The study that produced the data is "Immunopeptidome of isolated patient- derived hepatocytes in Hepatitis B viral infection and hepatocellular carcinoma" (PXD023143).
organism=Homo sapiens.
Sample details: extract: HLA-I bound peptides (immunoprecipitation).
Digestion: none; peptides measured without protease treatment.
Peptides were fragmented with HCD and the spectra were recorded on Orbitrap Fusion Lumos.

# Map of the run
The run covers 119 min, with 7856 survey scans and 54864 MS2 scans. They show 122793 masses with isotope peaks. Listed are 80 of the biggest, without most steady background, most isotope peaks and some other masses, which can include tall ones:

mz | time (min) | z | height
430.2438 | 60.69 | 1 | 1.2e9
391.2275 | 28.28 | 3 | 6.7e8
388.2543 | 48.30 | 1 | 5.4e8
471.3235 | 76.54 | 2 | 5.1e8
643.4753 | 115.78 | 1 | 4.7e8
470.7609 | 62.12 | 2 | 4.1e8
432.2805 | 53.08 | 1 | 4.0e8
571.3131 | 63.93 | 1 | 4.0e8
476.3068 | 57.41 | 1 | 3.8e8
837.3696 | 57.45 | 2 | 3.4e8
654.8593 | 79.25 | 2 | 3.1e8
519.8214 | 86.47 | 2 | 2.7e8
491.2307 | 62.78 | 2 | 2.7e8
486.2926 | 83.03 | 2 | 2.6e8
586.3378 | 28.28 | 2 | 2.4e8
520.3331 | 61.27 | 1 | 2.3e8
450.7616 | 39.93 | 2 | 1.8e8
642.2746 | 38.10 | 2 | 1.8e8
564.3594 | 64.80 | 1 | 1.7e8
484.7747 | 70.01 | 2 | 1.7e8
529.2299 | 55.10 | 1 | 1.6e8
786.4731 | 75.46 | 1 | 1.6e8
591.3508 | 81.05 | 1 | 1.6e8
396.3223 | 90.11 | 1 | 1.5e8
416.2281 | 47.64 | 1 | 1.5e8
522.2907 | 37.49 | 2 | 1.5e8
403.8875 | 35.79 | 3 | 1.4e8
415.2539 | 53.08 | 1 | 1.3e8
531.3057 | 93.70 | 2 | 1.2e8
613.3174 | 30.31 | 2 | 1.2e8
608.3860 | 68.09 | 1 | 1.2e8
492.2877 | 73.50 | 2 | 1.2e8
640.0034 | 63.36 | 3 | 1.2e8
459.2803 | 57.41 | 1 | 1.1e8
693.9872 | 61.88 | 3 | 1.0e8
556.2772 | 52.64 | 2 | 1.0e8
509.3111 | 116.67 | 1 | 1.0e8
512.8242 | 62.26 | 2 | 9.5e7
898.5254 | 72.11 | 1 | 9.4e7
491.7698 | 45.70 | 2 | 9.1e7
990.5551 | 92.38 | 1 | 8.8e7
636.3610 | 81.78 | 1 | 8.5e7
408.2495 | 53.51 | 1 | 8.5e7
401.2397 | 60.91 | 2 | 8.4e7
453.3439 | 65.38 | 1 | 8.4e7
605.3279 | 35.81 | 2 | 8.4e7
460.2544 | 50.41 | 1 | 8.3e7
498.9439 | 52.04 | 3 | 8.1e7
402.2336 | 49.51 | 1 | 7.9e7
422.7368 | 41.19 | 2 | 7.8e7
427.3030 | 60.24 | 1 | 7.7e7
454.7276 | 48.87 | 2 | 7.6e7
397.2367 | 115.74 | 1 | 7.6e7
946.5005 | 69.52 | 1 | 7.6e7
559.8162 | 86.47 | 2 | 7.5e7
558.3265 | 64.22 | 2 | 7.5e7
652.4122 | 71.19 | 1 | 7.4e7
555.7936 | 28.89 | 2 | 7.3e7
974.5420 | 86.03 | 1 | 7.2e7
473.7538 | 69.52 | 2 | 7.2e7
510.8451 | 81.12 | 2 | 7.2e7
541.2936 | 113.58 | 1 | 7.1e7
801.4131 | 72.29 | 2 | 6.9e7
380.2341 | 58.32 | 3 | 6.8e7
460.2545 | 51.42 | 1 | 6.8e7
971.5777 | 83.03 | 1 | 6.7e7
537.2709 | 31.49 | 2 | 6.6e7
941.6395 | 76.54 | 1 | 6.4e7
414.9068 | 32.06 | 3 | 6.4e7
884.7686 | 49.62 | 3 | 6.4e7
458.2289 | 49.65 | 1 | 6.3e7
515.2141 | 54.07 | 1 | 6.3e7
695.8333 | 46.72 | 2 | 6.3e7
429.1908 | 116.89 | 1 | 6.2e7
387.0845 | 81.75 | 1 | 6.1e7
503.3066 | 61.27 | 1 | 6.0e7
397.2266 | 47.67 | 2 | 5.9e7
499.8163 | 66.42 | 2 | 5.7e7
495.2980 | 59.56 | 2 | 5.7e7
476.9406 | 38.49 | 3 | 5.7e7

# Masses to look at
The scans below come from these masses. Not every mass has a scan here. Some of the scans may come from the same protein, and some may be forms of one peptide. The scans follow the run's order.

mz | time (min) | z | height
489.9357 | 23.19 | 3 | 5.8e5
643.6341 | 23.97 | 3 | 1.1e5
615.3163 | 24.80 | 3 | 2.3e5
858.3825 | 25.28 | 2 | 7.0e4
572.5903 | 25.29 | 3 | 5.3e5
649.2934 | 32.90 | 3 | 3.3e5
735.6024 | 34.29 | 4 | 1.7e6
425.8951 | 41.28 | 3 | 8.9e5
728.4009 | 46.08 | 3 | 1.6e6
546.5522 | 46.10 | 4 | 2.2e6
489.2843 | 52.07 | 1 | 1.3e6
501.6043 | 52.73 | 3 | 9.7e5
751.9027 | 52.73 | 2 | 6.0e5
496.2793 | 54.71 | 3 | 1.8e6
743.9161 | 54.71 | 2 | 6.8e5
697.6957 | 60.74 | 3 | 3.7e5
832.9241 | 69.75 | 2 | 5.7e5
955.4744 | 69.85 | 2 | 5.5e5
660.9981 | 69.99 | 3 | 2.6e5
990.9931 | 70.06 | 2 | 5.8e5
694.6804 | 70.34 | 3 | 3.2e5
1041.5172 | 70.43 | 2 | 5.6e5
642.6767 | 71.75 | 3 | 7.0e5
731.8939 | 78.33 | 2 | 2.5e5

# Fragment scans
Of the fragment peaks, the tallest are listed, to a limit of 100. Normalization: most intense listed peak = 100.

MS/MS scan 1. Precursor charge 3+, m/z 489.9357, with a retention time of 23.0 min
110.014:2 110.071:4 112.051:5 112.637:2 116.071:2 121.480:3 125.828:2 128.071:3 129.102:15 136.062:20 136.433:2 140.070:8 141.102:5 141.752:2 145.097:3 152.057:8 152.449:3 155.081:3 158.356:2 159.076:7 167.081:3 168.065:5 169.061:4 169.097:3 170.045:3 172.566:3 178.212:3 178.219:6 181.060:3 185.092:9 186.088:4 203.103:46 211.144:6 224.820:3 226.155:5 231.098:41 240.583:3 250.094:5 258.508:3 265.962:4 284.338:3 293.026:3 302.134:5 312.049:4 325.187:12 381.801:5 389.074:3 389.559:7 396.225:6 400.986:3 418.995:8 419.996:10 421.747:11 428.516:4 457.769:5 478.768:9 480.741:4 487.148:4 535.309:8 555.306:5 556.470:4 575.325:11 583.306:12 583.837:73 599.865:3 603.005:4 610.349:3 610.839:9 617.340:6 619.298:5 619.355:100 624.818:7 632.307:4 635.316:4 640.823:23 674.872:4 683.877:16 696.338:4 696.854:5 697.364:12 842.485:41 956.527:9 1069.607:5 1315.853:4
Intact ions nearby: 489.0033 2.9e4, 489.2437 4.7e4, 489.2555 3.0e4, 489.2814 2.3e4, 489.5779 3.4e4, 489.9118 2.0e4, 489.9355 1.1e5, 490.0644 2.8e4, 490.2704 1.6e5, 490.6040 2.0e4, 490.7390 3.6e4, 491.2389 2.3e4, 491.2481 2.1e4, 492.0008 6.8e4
Assignments: y11^2 619.355, y10^2 583.837, a2 203.103, b2 231.098, y7 842.485, y12^2 683.877, y1-18 129.102, internal PLN 325.187, y7^2 421.747, y10-17^2 575.325, y11-17^2 610.839, y8 956.527, y8^2 478.768, y9^2 535.309, y10^3 389.559, y5 617.340, internal APLN 396.225, internal PL 211.144, internal AP-28 141.102, y9 1069.607, internal PK 226.155, b3 302.134, y12-18^2 674.872, internal AN 186.088, y11-18^2 610.349, internal AP 169.097
Proposed peptides: {"TEAPLNPKANREK": "99%"}
Source protein: Actin, cytoplasmic 2 (ACTG1, P63261) (or a close relative)

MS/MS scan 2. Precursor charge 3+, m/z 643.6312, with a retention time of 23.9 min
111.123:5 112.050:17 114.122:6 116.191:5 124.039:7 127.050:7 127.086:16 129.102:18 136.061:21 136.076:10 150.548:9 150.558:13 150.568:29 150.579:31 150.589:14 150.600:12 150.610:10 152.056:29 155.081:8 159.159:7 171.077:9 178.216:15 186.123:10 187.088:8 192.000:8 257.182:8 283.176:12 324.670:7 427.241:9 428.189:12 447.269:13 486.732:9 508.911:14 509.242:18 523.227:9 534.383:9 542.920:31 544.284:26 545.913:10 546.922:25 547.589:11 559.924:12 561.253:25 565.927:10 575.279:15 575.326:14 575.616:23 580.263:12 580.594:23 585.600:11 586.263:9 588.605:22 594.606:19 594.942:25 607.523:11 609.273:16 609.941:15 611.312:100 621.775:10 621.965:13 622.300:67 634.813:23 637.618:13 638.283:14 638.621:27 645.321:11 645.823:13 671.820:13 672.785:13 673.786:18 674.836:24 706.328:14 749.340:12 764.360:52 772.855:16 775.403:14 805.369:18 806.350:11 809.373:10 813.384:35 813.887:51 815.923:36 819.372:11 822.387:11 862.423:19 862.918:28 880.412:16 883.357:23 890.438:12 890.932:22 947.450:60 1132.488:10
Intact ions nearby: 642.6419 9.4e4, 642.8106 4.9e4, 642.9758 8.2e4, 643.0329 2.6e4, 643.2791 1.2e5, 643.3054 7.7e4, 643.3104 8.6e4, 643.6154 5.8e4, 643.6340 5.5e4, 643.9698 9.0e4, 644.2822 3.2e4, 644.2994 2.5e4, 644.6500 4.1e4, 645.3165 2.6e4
Assignments: prec-64^3 622.300, y9 947.450, y16^2 862.918, y16^3 575.616, b8 883.357, y13^2 706.328, y5 575.326, y7 775.403, prec-18^3 637.618, y4 447.269, y8 890.438, Imm-Y 136.076
Proposed peptides: {"GM[Oxidation]GQKDSYVGDEAQSKRG": "90%"}
Source protein: Actin, cytoplasmic 2 (ACTG1, P63261) (or a close relative)

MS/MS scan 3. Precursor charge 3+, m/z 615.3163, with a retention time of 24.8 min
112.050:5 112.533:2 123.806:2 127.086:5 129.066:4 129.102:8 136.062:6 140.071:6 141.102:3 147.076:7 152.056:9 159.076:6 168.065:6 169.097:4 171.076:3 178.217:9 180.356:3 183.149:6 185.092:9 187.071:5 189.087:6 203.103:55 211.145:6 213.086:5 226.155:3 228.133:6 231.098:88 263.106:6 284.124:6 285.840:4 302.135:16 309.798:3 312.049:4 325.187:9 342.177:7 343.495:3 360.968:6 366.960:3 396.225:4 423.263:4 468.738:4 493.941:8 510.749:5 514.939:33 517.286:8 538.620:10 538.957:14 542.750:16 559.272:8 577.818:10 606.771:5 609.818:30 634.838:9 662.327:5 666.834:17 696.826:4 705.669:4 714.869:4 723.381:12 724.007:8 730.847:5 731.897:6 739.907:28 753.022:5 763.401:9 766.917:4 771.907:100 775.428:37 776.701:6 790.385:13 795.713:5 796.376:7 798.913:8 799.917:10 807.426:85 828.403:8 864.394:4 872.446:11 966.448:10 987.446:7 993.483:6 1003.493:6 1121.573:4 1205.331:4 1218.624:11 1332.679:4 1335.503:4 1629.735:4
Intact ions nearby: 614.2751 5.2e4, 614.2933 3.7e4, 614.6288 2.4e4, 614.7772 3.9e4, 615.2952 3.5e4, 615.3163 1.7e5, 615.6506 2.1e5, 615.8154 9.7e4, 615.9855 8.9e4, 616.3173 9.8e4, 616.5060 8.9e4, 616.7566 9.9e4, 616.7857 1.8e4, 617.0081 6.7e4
Against scan 1, this peptide measures about 376.14 Da heavier. Shared peaks include that scan's b2 and b3. Shifted by that mass, divided by the ion's charge: that scan's y5 to 993.483 (y8 here), y7 to 1218.624 (y10 here), y7^2 to 609.818 (y10^2 here), y8 to 1332.679 (y11 here), y8^2 to 666.834 (y11^2 here).
Assignments: y13^2 771.907, b2 231.098, y14^2 807.426, a2 203.103, y14-64^2 775.428, y13^3 514.939, y10^2 609.818, y13-64^2 739.907, y11^2 666.834, b3 302.135, y14^3 iso1 538.957, y6-18 790.385, y10 1218.624, y14^3 538.620, y10-64^2 577.818, y11-64^2 634.838, y13-17^2 763.401, internal PLN 325.187, b14^2 798.913, y1 147.076, internal PL-28 183.149, b3-18 284.124, internal LN 228.133, internal PL 211.145, y8 993.483, b2-18 213.086, internal APLN 396.225, y11 1332.679, y9 1121.573, internal AP 169.097, y1-18 129.066, y12-17^2 714.869, internal PK 226.155, internal AP-28 141.102
Proposed peptides: {"TEAPLNPKANREKM[Oxidation]TQ": "99%"}
Source protein: Actin, cytoplasmic 2 (ACTG1, P63261) (or a close relative)

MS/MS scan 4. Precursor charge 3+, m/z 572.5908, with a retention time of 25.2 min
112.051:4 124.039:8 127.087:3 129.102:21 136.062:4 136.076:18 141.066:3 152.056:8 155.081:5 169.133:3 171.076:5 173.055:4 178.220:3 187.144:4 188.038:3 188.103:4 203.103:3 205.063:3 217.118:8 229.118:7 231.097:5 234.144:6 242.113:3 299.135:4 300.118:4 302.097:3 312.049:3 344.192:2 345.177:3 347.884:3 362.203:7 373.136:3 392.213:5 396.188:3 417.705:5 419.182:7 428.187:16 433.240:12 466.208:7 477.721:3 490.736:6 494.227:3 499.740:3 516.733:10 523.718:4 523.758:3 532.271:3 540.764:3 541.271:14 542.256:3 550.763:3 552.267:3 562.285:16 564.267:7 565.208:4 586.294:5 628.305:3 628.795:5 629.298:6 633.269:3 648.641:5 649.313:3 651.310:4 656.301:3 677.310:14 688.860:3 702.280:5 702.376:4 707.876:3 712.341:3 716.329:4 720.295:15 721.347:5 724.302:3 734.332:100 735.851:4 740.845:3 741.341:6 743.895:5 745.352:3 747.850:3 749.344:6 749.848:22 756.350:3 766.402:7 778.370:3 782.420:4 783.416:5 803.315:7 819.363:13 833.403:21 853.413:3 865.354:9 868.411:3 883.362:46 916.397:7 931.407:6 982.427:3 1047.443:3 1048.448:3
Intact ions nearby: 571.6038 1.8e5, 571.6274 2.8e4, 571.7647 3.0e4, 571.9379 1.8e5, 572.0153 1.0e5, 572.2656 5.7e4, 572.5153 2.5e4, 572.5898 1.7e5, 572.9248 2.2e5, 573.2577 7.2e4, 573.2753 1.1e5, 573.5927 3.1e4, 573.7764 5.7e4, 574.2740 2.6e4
Compared with scan 2, this peptide measures about 213.12 Da lighter. The peaks in common include scan 2's b8. Shifted by that mass: that scan's y4 to 234.144 (y2 here), y5 to 362.203 (y3 here), y7 to 562.285 (y5 here), y8 to 677.310 (y6 here), y9 to 734.332 (y7 here).
Assignments: y7 734.332, b8 883.362, y8 833.403, y1-18 129.102, Imm-Y 136.076, y5 562.285, b7 720.295, y6 677.310, b8-64 819.363, y4 433.240, b8-18 865.354, y2-17 217.118, y3 362.203, y2 234.144, b7-18 702.280, y7-18 716.329, internal GD 173.055, y14^2 756.350, b2-64 141.066, b6 633.269, b7-64 656.301, internal GDEA 373.136, internal GDE 302.097, y3-17 345.177, y14-17^2 747.850, b9 982.427, y10^2 542.256, internal KDSY 494.227, b2 205.063, y3-18 344.192
Proposed peptides: {"GM[Oxidation]GQKDSYVGDEAQSK": "99%"}
Source protein: Actin, cytoplasmic 2 (ACTG1, P63261) (or a close relative)

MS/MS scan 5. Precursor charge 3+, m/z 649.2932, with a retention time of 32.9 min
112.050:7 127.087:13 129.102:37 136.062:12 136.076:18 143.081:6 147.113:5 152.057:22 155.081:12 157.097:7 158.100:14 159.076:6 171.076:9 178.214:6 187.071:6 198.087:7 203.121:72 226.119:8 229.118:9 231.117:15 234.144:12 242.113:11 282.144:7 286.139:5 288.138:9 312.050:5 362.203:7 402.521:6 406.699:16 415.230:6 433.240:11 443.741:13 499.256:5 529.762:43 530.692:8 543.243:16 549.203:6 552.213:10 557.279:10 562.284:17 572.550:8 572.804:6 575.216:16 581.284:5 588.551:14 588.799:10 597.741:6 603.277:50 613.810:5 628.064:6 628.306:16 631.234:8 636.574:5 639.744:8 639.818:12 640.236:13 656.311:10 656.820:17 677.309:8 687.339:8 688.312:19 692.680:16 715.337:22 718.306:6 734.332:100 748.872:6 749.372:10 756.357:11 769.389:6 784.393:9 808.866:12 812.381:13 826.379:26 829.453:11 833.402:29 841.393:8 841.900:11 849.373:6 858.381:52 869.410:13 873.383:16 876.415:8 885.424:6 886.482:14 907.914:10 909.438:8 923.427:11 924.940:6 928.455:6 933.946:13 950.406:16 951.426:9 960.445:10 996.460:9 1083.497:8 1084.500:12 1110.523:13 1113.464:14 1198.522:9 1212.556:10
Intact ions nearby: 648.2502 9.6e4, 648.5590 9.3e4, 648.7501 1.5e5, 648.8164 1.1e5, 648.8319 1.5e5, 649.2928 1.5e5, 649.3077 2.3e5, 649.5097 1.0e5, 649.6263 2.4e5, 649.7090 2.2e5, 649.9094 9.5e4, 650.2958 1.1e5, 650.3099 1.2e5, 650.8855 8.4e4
Relative to scan 4, the neutral mass is about 230.11 Da heavier. The peaks in common include that scan's y2, y3, y4, y5, y6, y7, y8 and y14^2. Shifted by that mass: that scan's b7 to 950.406 (b9 here), b8 to 1113.464 (b10 here).
Assignments: y7 734.332, a2 203.121, y16^2 858.381, y1-18 129.102, y8 833.402, y16-64^2 826.379, Imm-Y 136.076, y5 562.284, b9 950.406, b2 231.117, b10 1113.464, y2 234.144, y4 433.240, y14^2 756.357, y17^2 907.914, b3 288.138, y11 1198.522, y9 996.460, y6 677.309, y10 1083.497, y3 362.203, y16-18^2 849.373, y4-18 415.230, y1 147.113
Proposed peptides: {"MVGM[Oxidation]GQKDSYVGDEAQSK": "99%"}
Source protein: Actin, cytoplasmic 2 (ACTG1, P63261) (or a close relative)

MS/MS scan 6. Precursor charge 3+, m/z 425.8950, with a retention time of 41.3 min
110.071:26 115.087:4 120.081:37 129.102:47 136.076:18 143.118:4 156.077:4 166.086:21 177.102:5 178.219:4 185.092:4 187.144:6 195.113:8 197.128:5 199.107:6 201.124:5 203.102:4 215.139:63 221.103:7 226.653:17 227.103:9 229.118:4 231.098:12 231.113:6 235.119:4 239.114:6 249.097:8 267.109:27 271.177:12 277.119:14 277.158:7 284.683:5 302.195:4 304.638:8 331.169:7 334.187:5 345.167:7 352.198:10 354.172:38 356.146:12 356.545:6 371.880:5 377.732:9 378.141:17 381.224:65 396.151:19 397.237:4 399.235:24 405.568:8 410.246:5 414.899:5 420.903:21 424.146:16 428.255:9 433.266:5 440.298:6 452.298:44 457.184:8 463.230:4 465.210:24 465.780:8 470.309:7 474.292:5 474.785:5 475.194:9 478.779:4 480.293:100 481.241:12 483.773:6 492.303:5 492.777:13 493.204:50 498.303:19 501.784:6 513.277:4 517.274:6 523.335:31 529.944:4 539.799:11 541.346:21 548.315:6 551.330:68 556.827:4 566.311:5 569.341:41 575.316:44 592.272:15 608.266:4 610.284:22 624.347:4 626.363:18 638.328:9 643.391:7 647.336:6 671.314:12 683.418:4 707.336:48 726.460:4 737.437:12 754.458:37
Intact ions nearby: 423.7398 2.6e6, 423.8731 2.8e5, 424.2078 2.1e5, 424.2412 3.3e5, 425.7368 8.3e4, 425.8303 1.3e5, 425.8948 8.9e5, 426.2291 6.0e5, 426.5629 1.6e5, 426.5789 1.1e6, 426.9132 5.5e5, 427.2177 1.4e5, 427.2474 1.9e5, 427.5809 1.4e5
Assignments: b4-18 480.293, b5-18 551.330, b3-18 381.224, y2 215.139, internal PEEH 493.204, y6 707.336, b5 569.341, y6^2 354.172, Imm-H 110.071, b3 399.235, y5 610.284, a5 541.346, b4 498.303, internal EEH 396.151, internal EEH-18 378.141, y5-18 592.272, y4 481.241, internal PEE 356.146, y3 352.198, y6-18^2 345.167, a4 470.309, y9^2 517.274, internal LRVA 440.298, y2-18 197.128, y3-18 334.187, y4-18 463.230
Proposed peptides: {"ELRVAPEEHPV": "99%"}
Source protein: Actin, cytoplasmic 2 (ACTG1, P63261) (or a close relative)

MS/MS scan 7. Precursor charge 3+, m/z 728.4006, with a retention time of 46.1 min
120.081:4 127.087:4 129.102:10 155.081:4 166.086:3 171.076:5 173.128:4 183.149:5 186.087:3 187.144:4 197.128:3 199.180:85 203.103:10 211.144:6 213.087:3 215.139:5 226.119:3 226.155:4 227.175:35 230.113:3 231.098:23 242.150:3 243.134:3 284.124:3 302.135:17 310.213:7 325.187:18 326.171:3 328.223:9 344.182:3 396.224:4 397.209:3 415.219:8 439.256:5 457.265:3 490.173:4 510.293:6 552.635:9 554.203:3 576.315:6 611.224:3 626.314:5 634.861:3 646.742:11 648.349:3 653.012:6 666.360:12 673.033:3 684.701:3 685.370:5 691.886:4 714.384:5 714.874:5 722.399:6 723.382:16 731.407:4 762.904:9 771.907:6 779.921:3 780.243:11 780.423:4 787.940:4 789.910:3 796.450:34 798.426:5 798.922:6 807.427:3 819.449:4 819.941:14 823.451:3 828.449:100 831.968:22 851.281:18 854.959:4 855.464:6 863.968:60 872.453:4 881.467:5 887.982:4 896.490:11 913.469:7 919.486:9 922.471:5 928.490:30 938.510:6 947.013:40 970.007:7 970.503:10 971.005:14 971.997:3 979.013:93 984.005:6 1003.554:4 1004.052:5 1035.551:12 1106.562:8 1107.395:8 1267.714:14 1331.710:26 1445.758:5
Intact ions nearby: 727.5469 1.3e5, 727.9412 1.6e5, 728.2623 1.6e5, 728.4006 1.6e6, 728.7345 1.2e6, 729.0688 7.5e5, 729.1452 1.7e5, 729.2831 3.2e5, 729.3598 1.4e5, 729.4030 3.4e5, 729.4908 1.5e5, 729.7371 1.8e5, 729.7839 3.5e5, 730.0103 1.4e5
Assignments: y14^2 828.449, y17^2 979.013, a2 199.180, y15^2 863.968, y17-64^2 947.013, b2 227.175, y14-64^2 796.450, y16^2 928.490, y11 1331.710, internal TE 231.098, y15-64^2 831.968, internal PLN 325.187, internal TEA 302.135, y12^2 723.382, y14-17^2 819.941, y17-17^2 iso1 971.005, y11-64 1267.714, y18^2 1035.551, y11^2 666.360, y16-64^2 896.490, internal TE-28 203.103, y17-17^2 970.503, b3 328.223, y16-18^2 919.486, internal LTEA 415.219, y9 1106.562, y17-18^2 970.007, b3-18 310.213, prec-18^3 722.399, internal PL 211.144, y15-18^2 iso1 855.464, b5-18 510.293, y17^3 653.012, b4-18 439.256, y12 1445.758, internal LT 215.139, y18-64^2 iso1 1004.052, internal PL-28 183.149, y14-18^2 819.449, internal PK 226.155, y13^2 iso1 780.423, y18-64^2 1003.554, internal APLN 396.224, internal LT-28 187.144, y15-18^2 854.959, internal TEA-18 284.124, internal TE-18 213.087, y3-17 344.182, internal AN 186.087, y13^2 779.921, y2-17 243.134, internal TQ 230.113, y2-18 242.150, internal LT-18 197.128, b4 457.265
Proposed peptides: {"LLTEAPLNPKANREKM[Oxidation]TQI": "99%"}
Source protein: Actin, cytoplasmic 2 (ACTG1, P63261) (or a close relative)

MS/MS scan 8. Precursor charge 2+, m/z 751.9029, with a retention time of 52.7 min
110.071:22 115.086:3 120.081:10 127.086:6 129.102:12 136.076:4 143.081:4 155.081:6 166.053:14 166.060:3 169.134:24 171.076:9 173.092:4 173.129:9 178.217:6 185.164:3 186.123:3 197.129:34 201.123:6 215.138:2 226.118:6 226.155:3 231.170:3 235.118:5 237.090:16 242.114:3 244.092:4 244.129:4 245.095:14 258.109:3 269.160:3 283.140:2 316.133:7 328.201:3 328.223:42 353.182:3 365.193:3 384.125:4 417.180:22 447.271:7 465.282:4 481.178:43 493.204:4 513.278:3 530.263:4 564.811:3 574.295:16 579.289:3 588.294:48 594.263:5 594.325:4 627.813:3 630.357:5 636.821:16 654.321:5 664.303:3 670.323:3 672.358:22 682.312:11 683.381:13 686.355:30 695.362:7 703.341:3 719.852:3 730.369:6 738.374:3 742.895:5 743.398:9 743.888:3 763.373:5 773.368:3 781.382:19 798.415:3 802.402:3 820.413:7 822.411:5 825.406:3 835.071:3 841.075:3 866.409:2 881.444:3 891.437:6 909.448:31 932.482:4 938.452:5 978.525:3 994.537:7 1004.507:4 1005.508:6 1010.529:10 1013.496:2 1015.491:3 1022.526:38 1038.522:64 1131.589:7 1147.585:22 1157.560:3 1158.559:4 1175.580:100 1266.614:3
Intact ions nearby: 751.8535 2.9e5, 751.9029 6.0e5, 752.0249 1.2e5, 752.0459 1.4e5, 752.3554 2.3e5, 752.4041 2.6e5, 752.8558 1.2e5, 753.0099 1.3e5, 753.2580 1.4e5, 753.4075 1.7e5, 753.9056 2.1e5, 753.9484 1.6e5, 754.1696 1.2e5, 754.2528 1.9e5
Assignments: b10 1175.580, b9 1038.522, b10^2 588.294, y3 328.223, b12^2 686.355, a10 1147.585, Imm-H 110.071, b11^2 636.821, b6 683.381, a9 1010.529, prec-18^2 iso1 743.398, y4-18 447.271, y7 820.413, prec-18^2 742.895, y11^2 630.357, b2 244.092, b10-17 1158.559, internal PEEH 493.204, y5 594.325, y4 465.282, b10-18^2 579.289, y10-18^2 564.811, y7-18 802.402, b11-18^2 627.813, b4 513.278, y6-18^2 353.182, b10-18 1157.560, y2 231.170
Proposed peptides: {"NELRVAPEEHPVL": "99%"}
Source protein: Actin, cytoplasmic 2 (ACTG1, P63261) (or a close relative)

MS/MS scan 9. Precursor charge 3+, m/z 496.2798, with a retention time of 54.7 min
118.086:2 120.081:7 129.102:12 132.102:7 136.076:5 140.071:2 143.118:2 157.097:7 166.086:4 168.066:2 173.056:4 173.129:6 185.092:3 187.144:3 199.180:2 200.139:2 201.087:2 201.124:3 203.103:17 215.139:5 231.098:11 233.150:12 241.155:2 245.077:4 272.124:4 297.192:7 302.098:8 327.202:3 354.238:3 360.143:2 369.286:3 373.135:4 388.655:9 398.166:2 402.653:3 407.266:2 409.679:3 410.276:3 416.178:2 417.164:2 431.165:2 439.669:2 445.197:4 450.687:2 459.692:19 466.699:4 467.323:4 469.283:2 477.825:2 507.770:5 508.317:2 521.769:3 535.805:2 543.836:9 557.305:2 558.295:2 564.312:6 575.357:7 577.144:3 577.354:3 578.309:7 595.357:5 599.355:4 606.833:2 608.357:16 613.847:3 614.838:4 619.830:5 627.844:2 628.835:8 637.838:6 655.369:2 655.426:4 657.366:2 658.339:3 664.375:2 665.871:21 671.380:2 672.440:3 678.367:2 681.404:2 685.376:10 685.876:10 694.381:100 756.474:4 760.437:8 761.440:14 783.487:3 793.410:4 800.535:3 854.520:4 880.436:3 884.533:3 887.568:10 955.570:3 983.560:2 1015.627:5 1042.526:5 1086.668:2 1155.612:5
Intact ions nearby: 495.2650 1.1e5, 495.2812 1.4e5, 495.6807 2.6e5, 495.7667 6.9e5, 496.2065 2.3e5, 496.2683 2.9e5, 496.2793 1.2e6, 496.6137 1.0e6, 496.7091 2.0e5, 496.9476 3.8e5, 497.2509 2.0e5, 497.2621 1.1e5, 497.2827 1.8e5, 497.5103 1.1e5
Assignments: y13^2 694.381, y12^2 665.871, y11^2 608.357, y2 233.150, a2 129.102, y13-18^2 iso1 685.876, y13-18^2 685.376, y8 887.568, y10^2 543.836, internal GDE 302.098, y1 132.102, b2 157.097, y9 1015.627, y2-18 215.139, y11-18^2 599.355, internal DE 245.077, internal GDEA 373.135, internal GD 173.056, b3 272.124, y6 672.440, y7 800.535, b12^2 627.844, y9^2 508.317, y10 1086.668, internal EA 201.087, b13^2 678.367
Proposed peptides: {"VGDEAQSKRGILTL": "99%"}
Source protein: Actin, cytoplasmic 2 (ACTG1, P63261) (or a close relative)
Further peaks fit a co-eluting peptide: TEGGAPAKLF/2 at m/z 495.77, with y1 166.086, b2 231.098, y3 407.266, b5 416.178, y5 575.357, y8 760.437

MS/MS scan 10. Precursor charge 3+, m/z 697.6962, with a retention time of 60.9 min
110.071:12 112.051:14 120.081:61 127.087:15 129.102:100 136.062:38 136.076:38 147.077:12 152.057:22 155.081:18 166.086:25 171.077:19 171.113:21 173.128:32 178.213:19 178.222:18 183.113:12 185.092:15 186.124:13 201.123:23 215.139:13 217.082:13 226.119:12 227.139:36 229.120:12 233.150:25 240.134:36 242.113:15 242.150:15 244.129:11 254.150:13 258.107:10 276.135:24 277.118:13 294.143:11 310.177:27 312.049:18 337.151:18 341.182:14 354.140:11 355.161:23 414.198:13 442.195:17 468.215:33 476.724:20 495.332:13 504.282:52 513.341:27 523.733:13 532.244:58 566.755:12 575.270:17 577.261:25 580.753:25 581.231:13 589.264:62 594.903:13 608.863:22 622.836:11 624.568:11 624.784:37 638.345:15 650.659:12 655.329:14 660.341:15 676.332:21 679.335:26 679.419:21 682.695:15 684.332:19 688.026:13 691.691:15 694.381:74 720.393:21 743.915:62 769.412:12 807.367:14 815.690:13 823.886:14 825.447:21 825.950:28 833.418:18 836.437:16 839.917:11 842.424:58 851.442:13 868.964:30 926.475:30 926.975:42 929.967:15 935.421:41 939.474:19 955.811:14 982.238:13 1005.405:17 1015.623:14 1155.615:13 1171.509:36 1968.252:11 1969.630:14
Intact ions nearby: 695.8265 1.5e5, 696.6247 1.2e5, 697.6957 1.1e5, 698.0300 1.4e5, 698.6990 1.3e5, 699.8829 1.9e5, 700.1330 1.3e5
Against scan 9, this peptide measures about 604.25 Da heavier. Shared peaks include that scan's y2, y9 and y13^2. Shifted by that mass, divided by the ion's charge: that scan's b12^2 to 929.967 (b17^2 here).
Assignments: y13^2 694.381, y14^2 743.915, y17^2 iso1 926.975, Imm-Y 136.076, b2 240.134, y17^2 926.475, y16^2 868.964, y15^2 iso1 825.950, y2 233.150, b3 355.161, y15^2 825.447, b3-18 337.151, b4 442.195, prec-18^3 691.691, b17^2 929.967, y9 1015.623, y2-18 215.139, a4 414.198
Proposed peptides: {"[Gln->pyro-Glu]-QKDSYVGDEAQSKRGILTL": "90%"}
Source protein: Actin, cytoplasmic 2 (ACTG1, P63261) (or a close relative)

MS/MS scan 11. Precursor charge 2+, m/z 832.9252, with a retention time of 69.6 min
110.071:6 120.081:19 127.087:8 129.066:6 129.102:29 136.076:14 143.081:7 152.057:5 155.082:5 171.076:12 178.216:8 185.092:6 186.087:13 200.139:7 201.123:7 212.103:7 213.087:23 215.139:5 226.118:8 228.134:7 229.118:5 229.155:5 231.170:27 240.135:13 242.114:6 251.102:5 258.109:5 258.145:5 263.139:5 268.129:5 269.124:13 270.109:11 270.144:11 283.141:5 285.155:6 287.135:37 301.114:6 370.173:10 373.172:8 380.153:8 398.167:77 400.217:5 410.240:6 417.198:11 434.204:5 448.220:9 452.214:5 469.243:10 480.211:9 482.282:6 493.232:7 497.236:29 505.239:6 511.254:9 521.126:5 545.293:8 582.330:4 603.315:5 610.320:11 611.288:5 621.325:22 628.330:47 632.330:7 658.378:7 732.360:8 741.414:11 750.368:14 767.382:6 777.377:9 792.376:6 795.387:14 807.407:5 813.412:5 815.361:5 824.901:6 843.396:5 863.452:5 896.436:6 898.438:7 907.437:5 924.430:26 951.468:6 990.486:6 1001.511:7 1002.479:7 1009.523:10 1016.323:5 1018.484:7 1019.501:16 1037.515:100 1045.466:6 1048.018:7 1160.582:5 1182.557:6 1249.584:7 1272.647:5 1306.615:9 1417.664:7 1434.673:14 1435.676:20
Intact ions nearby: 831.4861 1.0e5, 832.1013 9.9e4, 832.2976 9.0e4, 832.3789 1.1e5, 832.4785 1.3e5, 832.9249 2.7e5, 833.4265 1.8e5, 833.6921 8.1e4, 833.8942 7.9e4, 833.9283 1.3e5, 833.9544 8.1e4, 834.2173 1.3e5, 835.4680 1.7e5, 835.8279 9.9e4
Assignments: b9 1037.515, internal PDGQ 398.167, y6 628.330, internal PDGQV 497.236, y2 231.170, b8 924.430, b13 iso1 1435.676, b9-18 1019.501, b7 795.387, b13 1434.673, Imm-Y 136.076, y7 741.414, internal PDG 270.109, b4 417.198, y6-18 610.320, b3-18 270.144, a9 1009.523, b7-18 777.377, b12 1306.615, b5 545.293, b6 632.330, internal SYEL 493.232, b11 1249.584, a8 896.436, internal DGQ 301.114, internal GQV 285.155, b14^2 767.382
Proposed peptides: {"SSLEKSYELPDGQVI": "99%"}
Source protein: Actin, cytoplasmic 2 (ACTG1, P63261) (or a close relative)

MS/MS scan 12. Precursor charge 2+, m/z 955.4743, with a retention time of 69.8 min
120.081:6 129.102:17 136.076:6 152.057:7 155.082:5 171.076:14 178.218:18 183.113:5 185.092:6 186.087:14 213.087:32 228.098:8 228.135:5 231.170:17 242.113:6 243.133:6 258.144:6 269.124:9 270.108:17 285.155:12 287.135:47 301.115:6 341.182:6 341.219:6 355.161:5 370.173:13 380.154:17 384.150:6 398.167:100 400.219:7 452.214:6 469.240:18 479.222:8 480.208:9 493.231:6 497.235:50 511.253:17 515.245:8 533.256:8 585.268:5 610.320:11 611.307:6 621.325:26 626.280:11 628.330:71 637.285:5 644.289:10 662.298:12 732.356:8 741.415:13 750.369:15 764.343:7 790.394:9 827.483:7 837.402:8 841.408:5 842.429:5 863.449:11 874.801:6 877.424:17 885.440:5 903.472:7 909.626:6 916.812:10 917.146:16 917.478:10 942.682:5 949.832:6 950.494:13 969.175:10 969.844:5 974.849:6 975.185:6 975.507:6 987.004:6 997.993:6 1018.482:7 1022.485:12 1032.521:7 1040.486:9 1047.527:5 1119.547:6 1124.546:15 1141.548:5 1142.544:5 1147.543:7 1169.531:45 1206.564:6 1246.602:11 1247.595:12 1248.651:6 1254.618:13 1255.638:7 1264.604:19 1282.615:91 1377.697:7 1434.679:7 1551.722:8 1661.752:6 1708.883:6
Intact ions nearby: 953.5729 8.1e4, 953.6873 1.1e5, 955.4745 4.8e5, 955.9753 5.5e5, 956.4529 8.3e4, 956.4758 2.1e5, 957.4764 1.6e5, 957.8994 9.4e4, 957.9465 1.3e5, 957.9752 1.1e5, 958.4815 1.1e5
Compared with scan 11, this peptide measures about 245.10 Da heavier. Recurring here: scan 11's y2, y6 and y7. Moved by the same mass: that scan's b4 to 662.298 (b7 here), b5 to 790.394 (b8 here), b6 to 877.424 (b9 here), b7 to 1040.486 (b10 here), b8 to 1169.531 (b11 here).
Assignments: internal PDGQ 398.167, b12 1282.615, y6 628.330, internal PDGQV 497.235, b11 1169.531, b12-18 1264.604, y2 231.170, internal PDG 270.108, b9 877.424, a12 1254.618, y7 741.415, b10-18 1022.485, b7 662.298, internal GQV 285.155, y6-18 610.320, b7-18 644.289, b10 1040.486, b8 790.394, b3-18 228.098, b15 1551.722, b6-18 515.245, b6 533.256, y12 1377.697, Imm-Y 136.076, b16-18 1661.752, internal DGQ 301.115, internal SYEL 493.231, y11 1248.651, y3-18 341.219, y6-17 611.307, b11^2 585.268
Proposed peptides: {"ASSSSLEKSYELPDGQVI": "99%"}
Source protein: Actin, cytoplasmic 2 (ACTG1, P63261) (or a close relative)

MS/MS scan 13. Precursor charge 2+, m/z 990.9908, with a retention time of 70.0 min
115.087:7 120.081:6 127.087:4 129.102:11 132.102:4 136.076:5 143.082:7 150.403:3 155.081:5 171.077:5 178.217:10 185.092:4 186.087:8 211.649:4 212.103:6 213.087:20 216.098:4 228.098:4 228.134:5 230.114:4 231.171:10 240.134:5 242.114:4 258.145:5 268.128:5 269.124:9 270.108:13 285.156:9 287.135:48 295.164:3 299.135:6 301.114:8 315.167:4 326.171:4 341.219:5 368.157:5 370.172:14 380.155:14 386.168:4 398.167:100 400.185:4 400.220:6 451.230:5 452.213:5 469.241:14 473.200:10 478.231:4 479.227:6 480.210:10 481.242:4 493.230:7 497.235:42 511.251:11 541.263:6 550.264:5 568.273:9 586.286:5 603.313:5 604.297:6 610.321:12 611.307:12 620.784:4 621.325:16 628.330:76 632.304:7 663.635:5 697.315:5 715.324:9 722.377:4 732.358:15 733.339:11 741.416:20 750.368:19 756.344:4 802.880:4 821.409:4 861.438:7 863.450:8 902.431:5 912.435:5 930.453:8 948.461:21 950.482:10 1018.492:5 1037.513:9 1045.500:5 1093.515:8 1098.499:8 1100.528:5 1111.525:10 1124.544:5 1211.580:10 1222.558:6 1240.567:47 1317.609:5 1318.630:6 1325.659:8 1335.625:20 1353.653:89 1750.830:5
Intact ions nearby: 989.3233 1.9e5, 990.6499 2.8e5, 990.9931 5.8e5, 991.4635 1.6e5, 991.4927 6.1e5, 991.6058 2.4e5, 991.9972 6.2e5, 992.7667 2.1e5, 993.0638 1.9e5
Relative to scan 12, this peptide measures about 71.03 Da heavier. The peaks in common include that scan's y2, y6 and y7. Shifted by that mass: that scan's b6 to 604.297 (b7 here), b7 to 733.339 (b8 here), b8 to 861.438 (b9 here), b9 to 948.461 (b10 here), b10 to 1111.525 (b11 here).
Assignments: internal PDGQ 398.167, b13 1353.653, y6 628.330, b12 1240.567, internal PDGQV 497.235, b10 948.461, y7 741.416, internal PDG 270.108, y6-18 610.321, y6-17 611.307, b8 733.339, b6-18 473.200, y2 231.171, b11 1111.525, internal GQV 285.156, b8-18 715.324, b11-18 1093.515, internal DGQ 301.114, a13 1325.659, b10-18 930.453, b9 861.438, b2 143.082, a2 115.087, internal SYEL 493.230, b12-18 1222.558, b7 604.297, b3-18 212.103, b4-18 299.135, b17 1750.830, Imm-Y 136.076, y3-18 341.219, b7-18 586.286, b12^2 620.784, internal DGQV 400.185, b16-18^2 802.880, b5-18 386.168, internal LPD 326.171, y1 132.102, b3 230.114
Proposed peptides: {"AASSSSLEKSYELPDGQVI": "99%"}
Source protein: Actin, cytoplasmic 2 (ACTG1, P63261) (or a close relative)

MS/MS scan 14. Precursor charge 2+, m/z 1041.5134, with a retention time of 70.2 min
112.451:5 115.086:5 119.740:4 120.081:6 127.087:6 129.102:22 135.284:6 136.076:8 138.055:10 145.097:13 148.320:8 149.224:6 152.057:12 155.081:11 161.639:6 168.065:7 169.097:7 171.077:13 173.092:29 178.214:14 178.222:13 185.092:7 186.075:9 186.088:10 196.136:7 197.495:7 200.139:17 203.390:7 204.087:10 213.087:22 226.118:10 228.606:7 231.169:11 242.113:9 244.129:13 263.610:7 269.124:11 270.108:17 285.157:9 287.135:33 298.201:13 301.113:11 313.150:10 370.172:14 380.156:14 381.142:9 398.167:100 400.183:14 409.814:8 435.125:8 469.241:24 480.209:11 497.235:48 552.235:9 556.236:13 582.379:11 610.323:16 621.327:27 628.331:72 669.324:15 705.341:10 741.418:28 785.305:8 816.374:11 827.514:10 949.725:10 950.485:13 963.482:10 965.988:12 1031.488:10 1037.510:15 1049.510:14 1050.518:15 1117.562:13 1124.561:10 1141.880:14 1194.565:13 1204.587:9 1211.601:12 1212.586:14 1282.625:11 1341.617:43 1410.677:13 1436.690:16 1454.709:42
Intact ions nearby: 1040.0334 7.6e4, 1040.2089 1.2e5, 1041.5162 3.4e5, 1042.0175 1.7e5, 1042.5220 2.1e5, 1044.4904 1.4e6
Compared with scan 13, this peptide measures about 101.05 Da heavier. Shared peaks include that scan's y2, y6 and y7. Shifted by that mass: scan 13's b2 to 244.129 (b3 here), b7 to 705.341 (b8 here), b10 to 1049.510 (b11 here), b11 to 1212.586 (b12 here), b12 to 1341.617 (b13 here).
Assignments: internal PDGQ 398.167, y6 628.331, internal PDGQV 497.235, b13 1341.617, b14 1454.709, b2 173.092, y7 741.418, internal PDG 270.108, b14-18 1436.690, y6-18 610.323, b11 iso1 1050.518, b11 1049.510, b12 1212.586, b5-18 400.183, a2 145.097, b12-18 1194.565, b3 244.129, b2-18 155.081, internal DGQ 301.113, b9-18 816.374, y2 231.169, b8 705.341, b3-18 226.118, b4-18 313.150, internal GQV 285.157, Imm-Y 136.076
Proposed peptides: {"TAASSSSLEKSYELPDGQVI": "90%"}
Source protein: Actin, cytoplasmic 2 (ACTG1, P63261) (or a close relative)

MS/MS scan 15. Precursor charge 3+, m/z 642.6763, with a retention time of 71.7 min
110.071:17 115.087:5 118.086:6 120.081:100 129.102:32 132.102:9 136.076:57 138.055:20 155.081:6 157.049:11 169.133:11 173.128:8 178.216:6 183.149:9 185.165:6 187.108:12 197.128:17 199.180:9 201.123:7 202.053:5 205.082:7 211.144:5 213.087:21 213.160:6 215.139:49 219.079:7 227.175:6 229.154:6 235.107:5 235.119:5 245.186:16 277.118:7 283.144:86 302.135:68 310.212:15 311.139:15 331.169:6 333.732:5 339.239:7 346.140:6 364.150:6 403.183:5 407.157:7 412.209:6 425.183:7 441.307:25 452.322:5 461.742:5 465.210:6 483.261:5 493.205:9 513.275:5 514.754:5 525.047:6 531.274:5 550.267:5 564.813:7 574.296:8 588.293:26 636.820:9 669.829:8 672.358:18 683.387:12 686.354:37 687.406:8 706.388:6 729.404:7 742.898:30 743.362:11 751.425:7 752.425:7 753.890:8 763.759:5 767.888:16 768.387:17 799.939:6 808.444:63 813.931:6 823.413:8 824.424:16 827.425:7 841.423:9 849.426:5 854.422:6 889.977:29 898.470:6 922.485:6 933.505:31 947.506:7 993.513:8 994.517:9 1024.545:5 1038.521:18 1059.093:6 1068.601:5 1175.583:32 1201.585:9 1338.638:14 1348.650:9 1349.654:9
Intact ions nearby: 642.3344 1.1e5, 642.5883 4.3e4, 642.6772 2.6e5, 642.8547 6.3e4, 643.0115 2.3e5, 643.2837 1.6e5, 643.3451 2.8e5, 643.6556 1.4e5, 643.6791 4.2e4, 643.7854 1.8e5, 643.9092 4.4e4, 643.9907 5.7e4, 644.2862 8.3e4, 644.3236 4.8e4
Assignments: Imm-F 120.081, a2 283.144, y14^2 808.444, Imm-Y 136.076, y8 933.505, y15^2 889.977, y4 441.307, Imm-H 110.071, internal PV 197.128, y2 245.186, internal PVL 310.212, b2 311.139, b12^2 743.362, internal PV-28 169.133, b10-18 1201.585, b11 iso1 1349.654, b14^2 841.423, internal PEEH 493.205, b8 iso1 994.517, y1 132.102, b11 1348.650, b8 993.513, b6 823.413, internal YNE 407.157, b3 425.183, y13^2 751.425, internal VL-28 185.165, b6^2 412.209, y2-18 227.175, internal VL 213.160, y14-17^2 799.939, b7 922.485, b7^2 461.742, internal NELR 513.275, internal HP 235.119
Proposed peptides: {"FYNELRVAPEEHPVLL": "99%"}
Source protein: Actin, cytoplasmic 2 (ACTG1, P63261) (or a close relative)

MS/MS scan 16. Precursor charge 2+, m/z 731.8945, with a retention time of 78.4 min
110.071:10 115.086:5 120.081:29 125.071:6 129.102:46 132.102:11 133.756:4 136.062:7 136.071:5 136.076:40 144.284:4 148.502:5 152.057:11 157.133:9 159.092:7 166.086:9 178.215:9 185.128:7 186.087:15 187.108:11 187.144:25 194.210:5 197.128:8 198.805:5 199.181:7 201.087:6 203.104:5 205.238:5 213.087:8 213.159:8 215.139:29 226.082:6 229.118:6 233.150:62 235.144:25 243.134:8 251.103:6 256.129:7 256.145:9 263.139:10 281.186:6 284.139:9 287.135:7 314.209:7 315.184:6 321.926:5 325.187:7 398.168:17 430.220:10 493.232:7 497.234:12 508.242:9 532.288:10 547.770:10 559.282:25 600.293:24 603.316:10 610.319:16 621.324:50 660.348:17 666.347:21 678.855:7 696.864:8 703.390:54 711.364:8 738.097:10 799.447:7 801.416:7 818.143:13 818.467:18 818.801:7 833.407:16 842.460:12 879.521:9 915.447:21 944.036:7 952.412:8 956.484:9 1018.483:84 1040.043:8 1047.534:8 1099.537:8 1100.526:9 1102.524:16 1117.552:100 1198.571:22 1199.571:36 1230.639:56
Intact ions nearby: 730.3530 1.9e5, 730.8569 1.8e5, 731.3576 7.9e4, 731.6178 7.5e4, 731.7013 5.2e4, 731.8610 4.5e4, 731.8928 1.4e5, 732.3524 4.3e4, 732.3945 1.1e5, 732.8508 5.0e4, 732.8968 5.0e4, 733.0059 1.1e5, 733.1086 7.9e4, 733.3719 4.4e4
Assignments: b10 1117.552, b9 1018.483, y2 233.150, b11 1230.639, b5 621.324, Imm-Y 136.076, y2-18 215.139, b10^2 559.282, b12^2 666.347, internal PDGQ 398.168, b7 833.407, internal PDGQVI 610.319, internal GQ 186.087, y8 842.460, internal PDGQV 497.234, y1 132.102, b5-18 603.316, b4 508.242, b10-17 1100.526, b10-18 1099.537, internal PD 213.087, internal EL 243.134, internal VI 213.159, internal SYEL 493.232, internal VIT 314.209, internal SY 251.103
Proposed peptides: {"KSYELPDGQVITI": "99%"}
Source protein: Actin, cytoplasmic 2 (ACTG1, P63261) (or a close relative)

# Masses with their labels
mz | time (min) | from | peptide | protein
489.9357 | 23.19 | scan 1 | TEAPLNPKANREK | ACTG1 (or a close relative)
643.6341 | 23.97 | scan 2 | GM[Oxidation]GQKDSYVGDEAQSKRG | ACTG1 (or a close relative)
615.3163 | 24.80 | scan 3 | TEAPLNPKANREKM[Oxidation]TQ | ACTG1 (or a close relative)
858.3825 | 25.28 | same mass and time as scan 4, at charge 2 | GM[Oxidation]GQKDSYVGDEAQSK | ACTG1 (or a close relative)
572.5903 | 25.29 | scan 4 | GM[Oxidation]GQKDSYVGDEAQSK | ACTG1 (or a close relative)
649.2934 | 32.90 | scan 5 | MVGM[Oxidation]GQKDSYVGDEAQSK | ACTG1 (or a close relative)
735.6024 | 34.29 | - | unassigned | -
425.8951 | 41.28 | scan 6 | ELRVAPEEHPV | ACTG1 (or a close relative)
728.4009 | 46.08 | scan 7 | LLTEAPLNPKANREKM[Oxidation]TQI | ACTG1 (or a close relative)
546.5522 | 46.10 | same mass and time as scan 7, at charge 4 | LLTEAPLNPKANREKM[Oxidation]TQI | ACTG1 (or a close relative)
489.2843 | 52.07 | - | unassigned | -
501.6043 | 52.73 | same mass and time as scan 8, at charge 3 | NELRVAPEEHPVL | ACTG1 (or a close relative)
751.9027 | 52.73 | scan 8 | NELRVAPEEHPVL | ACTG1 (or a close relative)
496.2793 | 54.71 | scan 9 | VGDEAQSKRGILTL | ACTG1 (or a close relative)
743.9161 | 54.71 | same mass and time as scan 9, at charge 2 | VGDEAQSKRGILTL | ACTG1 (or a close relative)
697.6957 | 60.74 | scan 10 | [Gln->pyro-Glu]-QKDSYVGDEAQSKRGILTL | ACTG1 (or a close relative)
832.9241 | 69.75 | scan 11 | SSLEKSYELPDGQVI | ACTG1 (or a close relative)
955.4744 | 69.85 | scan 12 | ASSSSLEKSYELPDGQVI | ACTG1 (or a close relative)
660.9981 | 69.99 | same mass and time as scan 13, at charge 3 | AASSSSLEKSYELPDGQVI | ACTG1 (or a close relative)
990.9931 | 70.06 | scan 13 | AASSSSLEKSYELPDGQVI | ACTG1 (or a close relative)
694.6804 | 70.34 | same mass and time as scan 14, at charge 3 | TAASSSSLEKSYELPDGQVI | ACTG1 (or a close relative)
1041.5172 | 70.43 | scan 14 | TAASSSSLEKSYELPDGQVI | ACTG1 (or a close relative)
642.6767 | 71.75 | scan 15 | FYNELRVAPEEHPVLL | ACTG1 (or a close relative)
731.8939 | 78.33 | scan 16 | KSYELPDGQVITI | ACTG1 (or a close relative)

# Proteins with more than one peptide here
- Scans 1, 2, 3, 4, 5, 6, 7, 8, 9, 10, 11, 12, 13, 14, 15 and 16: 16 peptides of Actin, cytoplasmic 2 (ACTG1, P63261). These scans cover residues 44-67, 90-122 and 229-250 of its 375 residues. Each could also come from a close relative.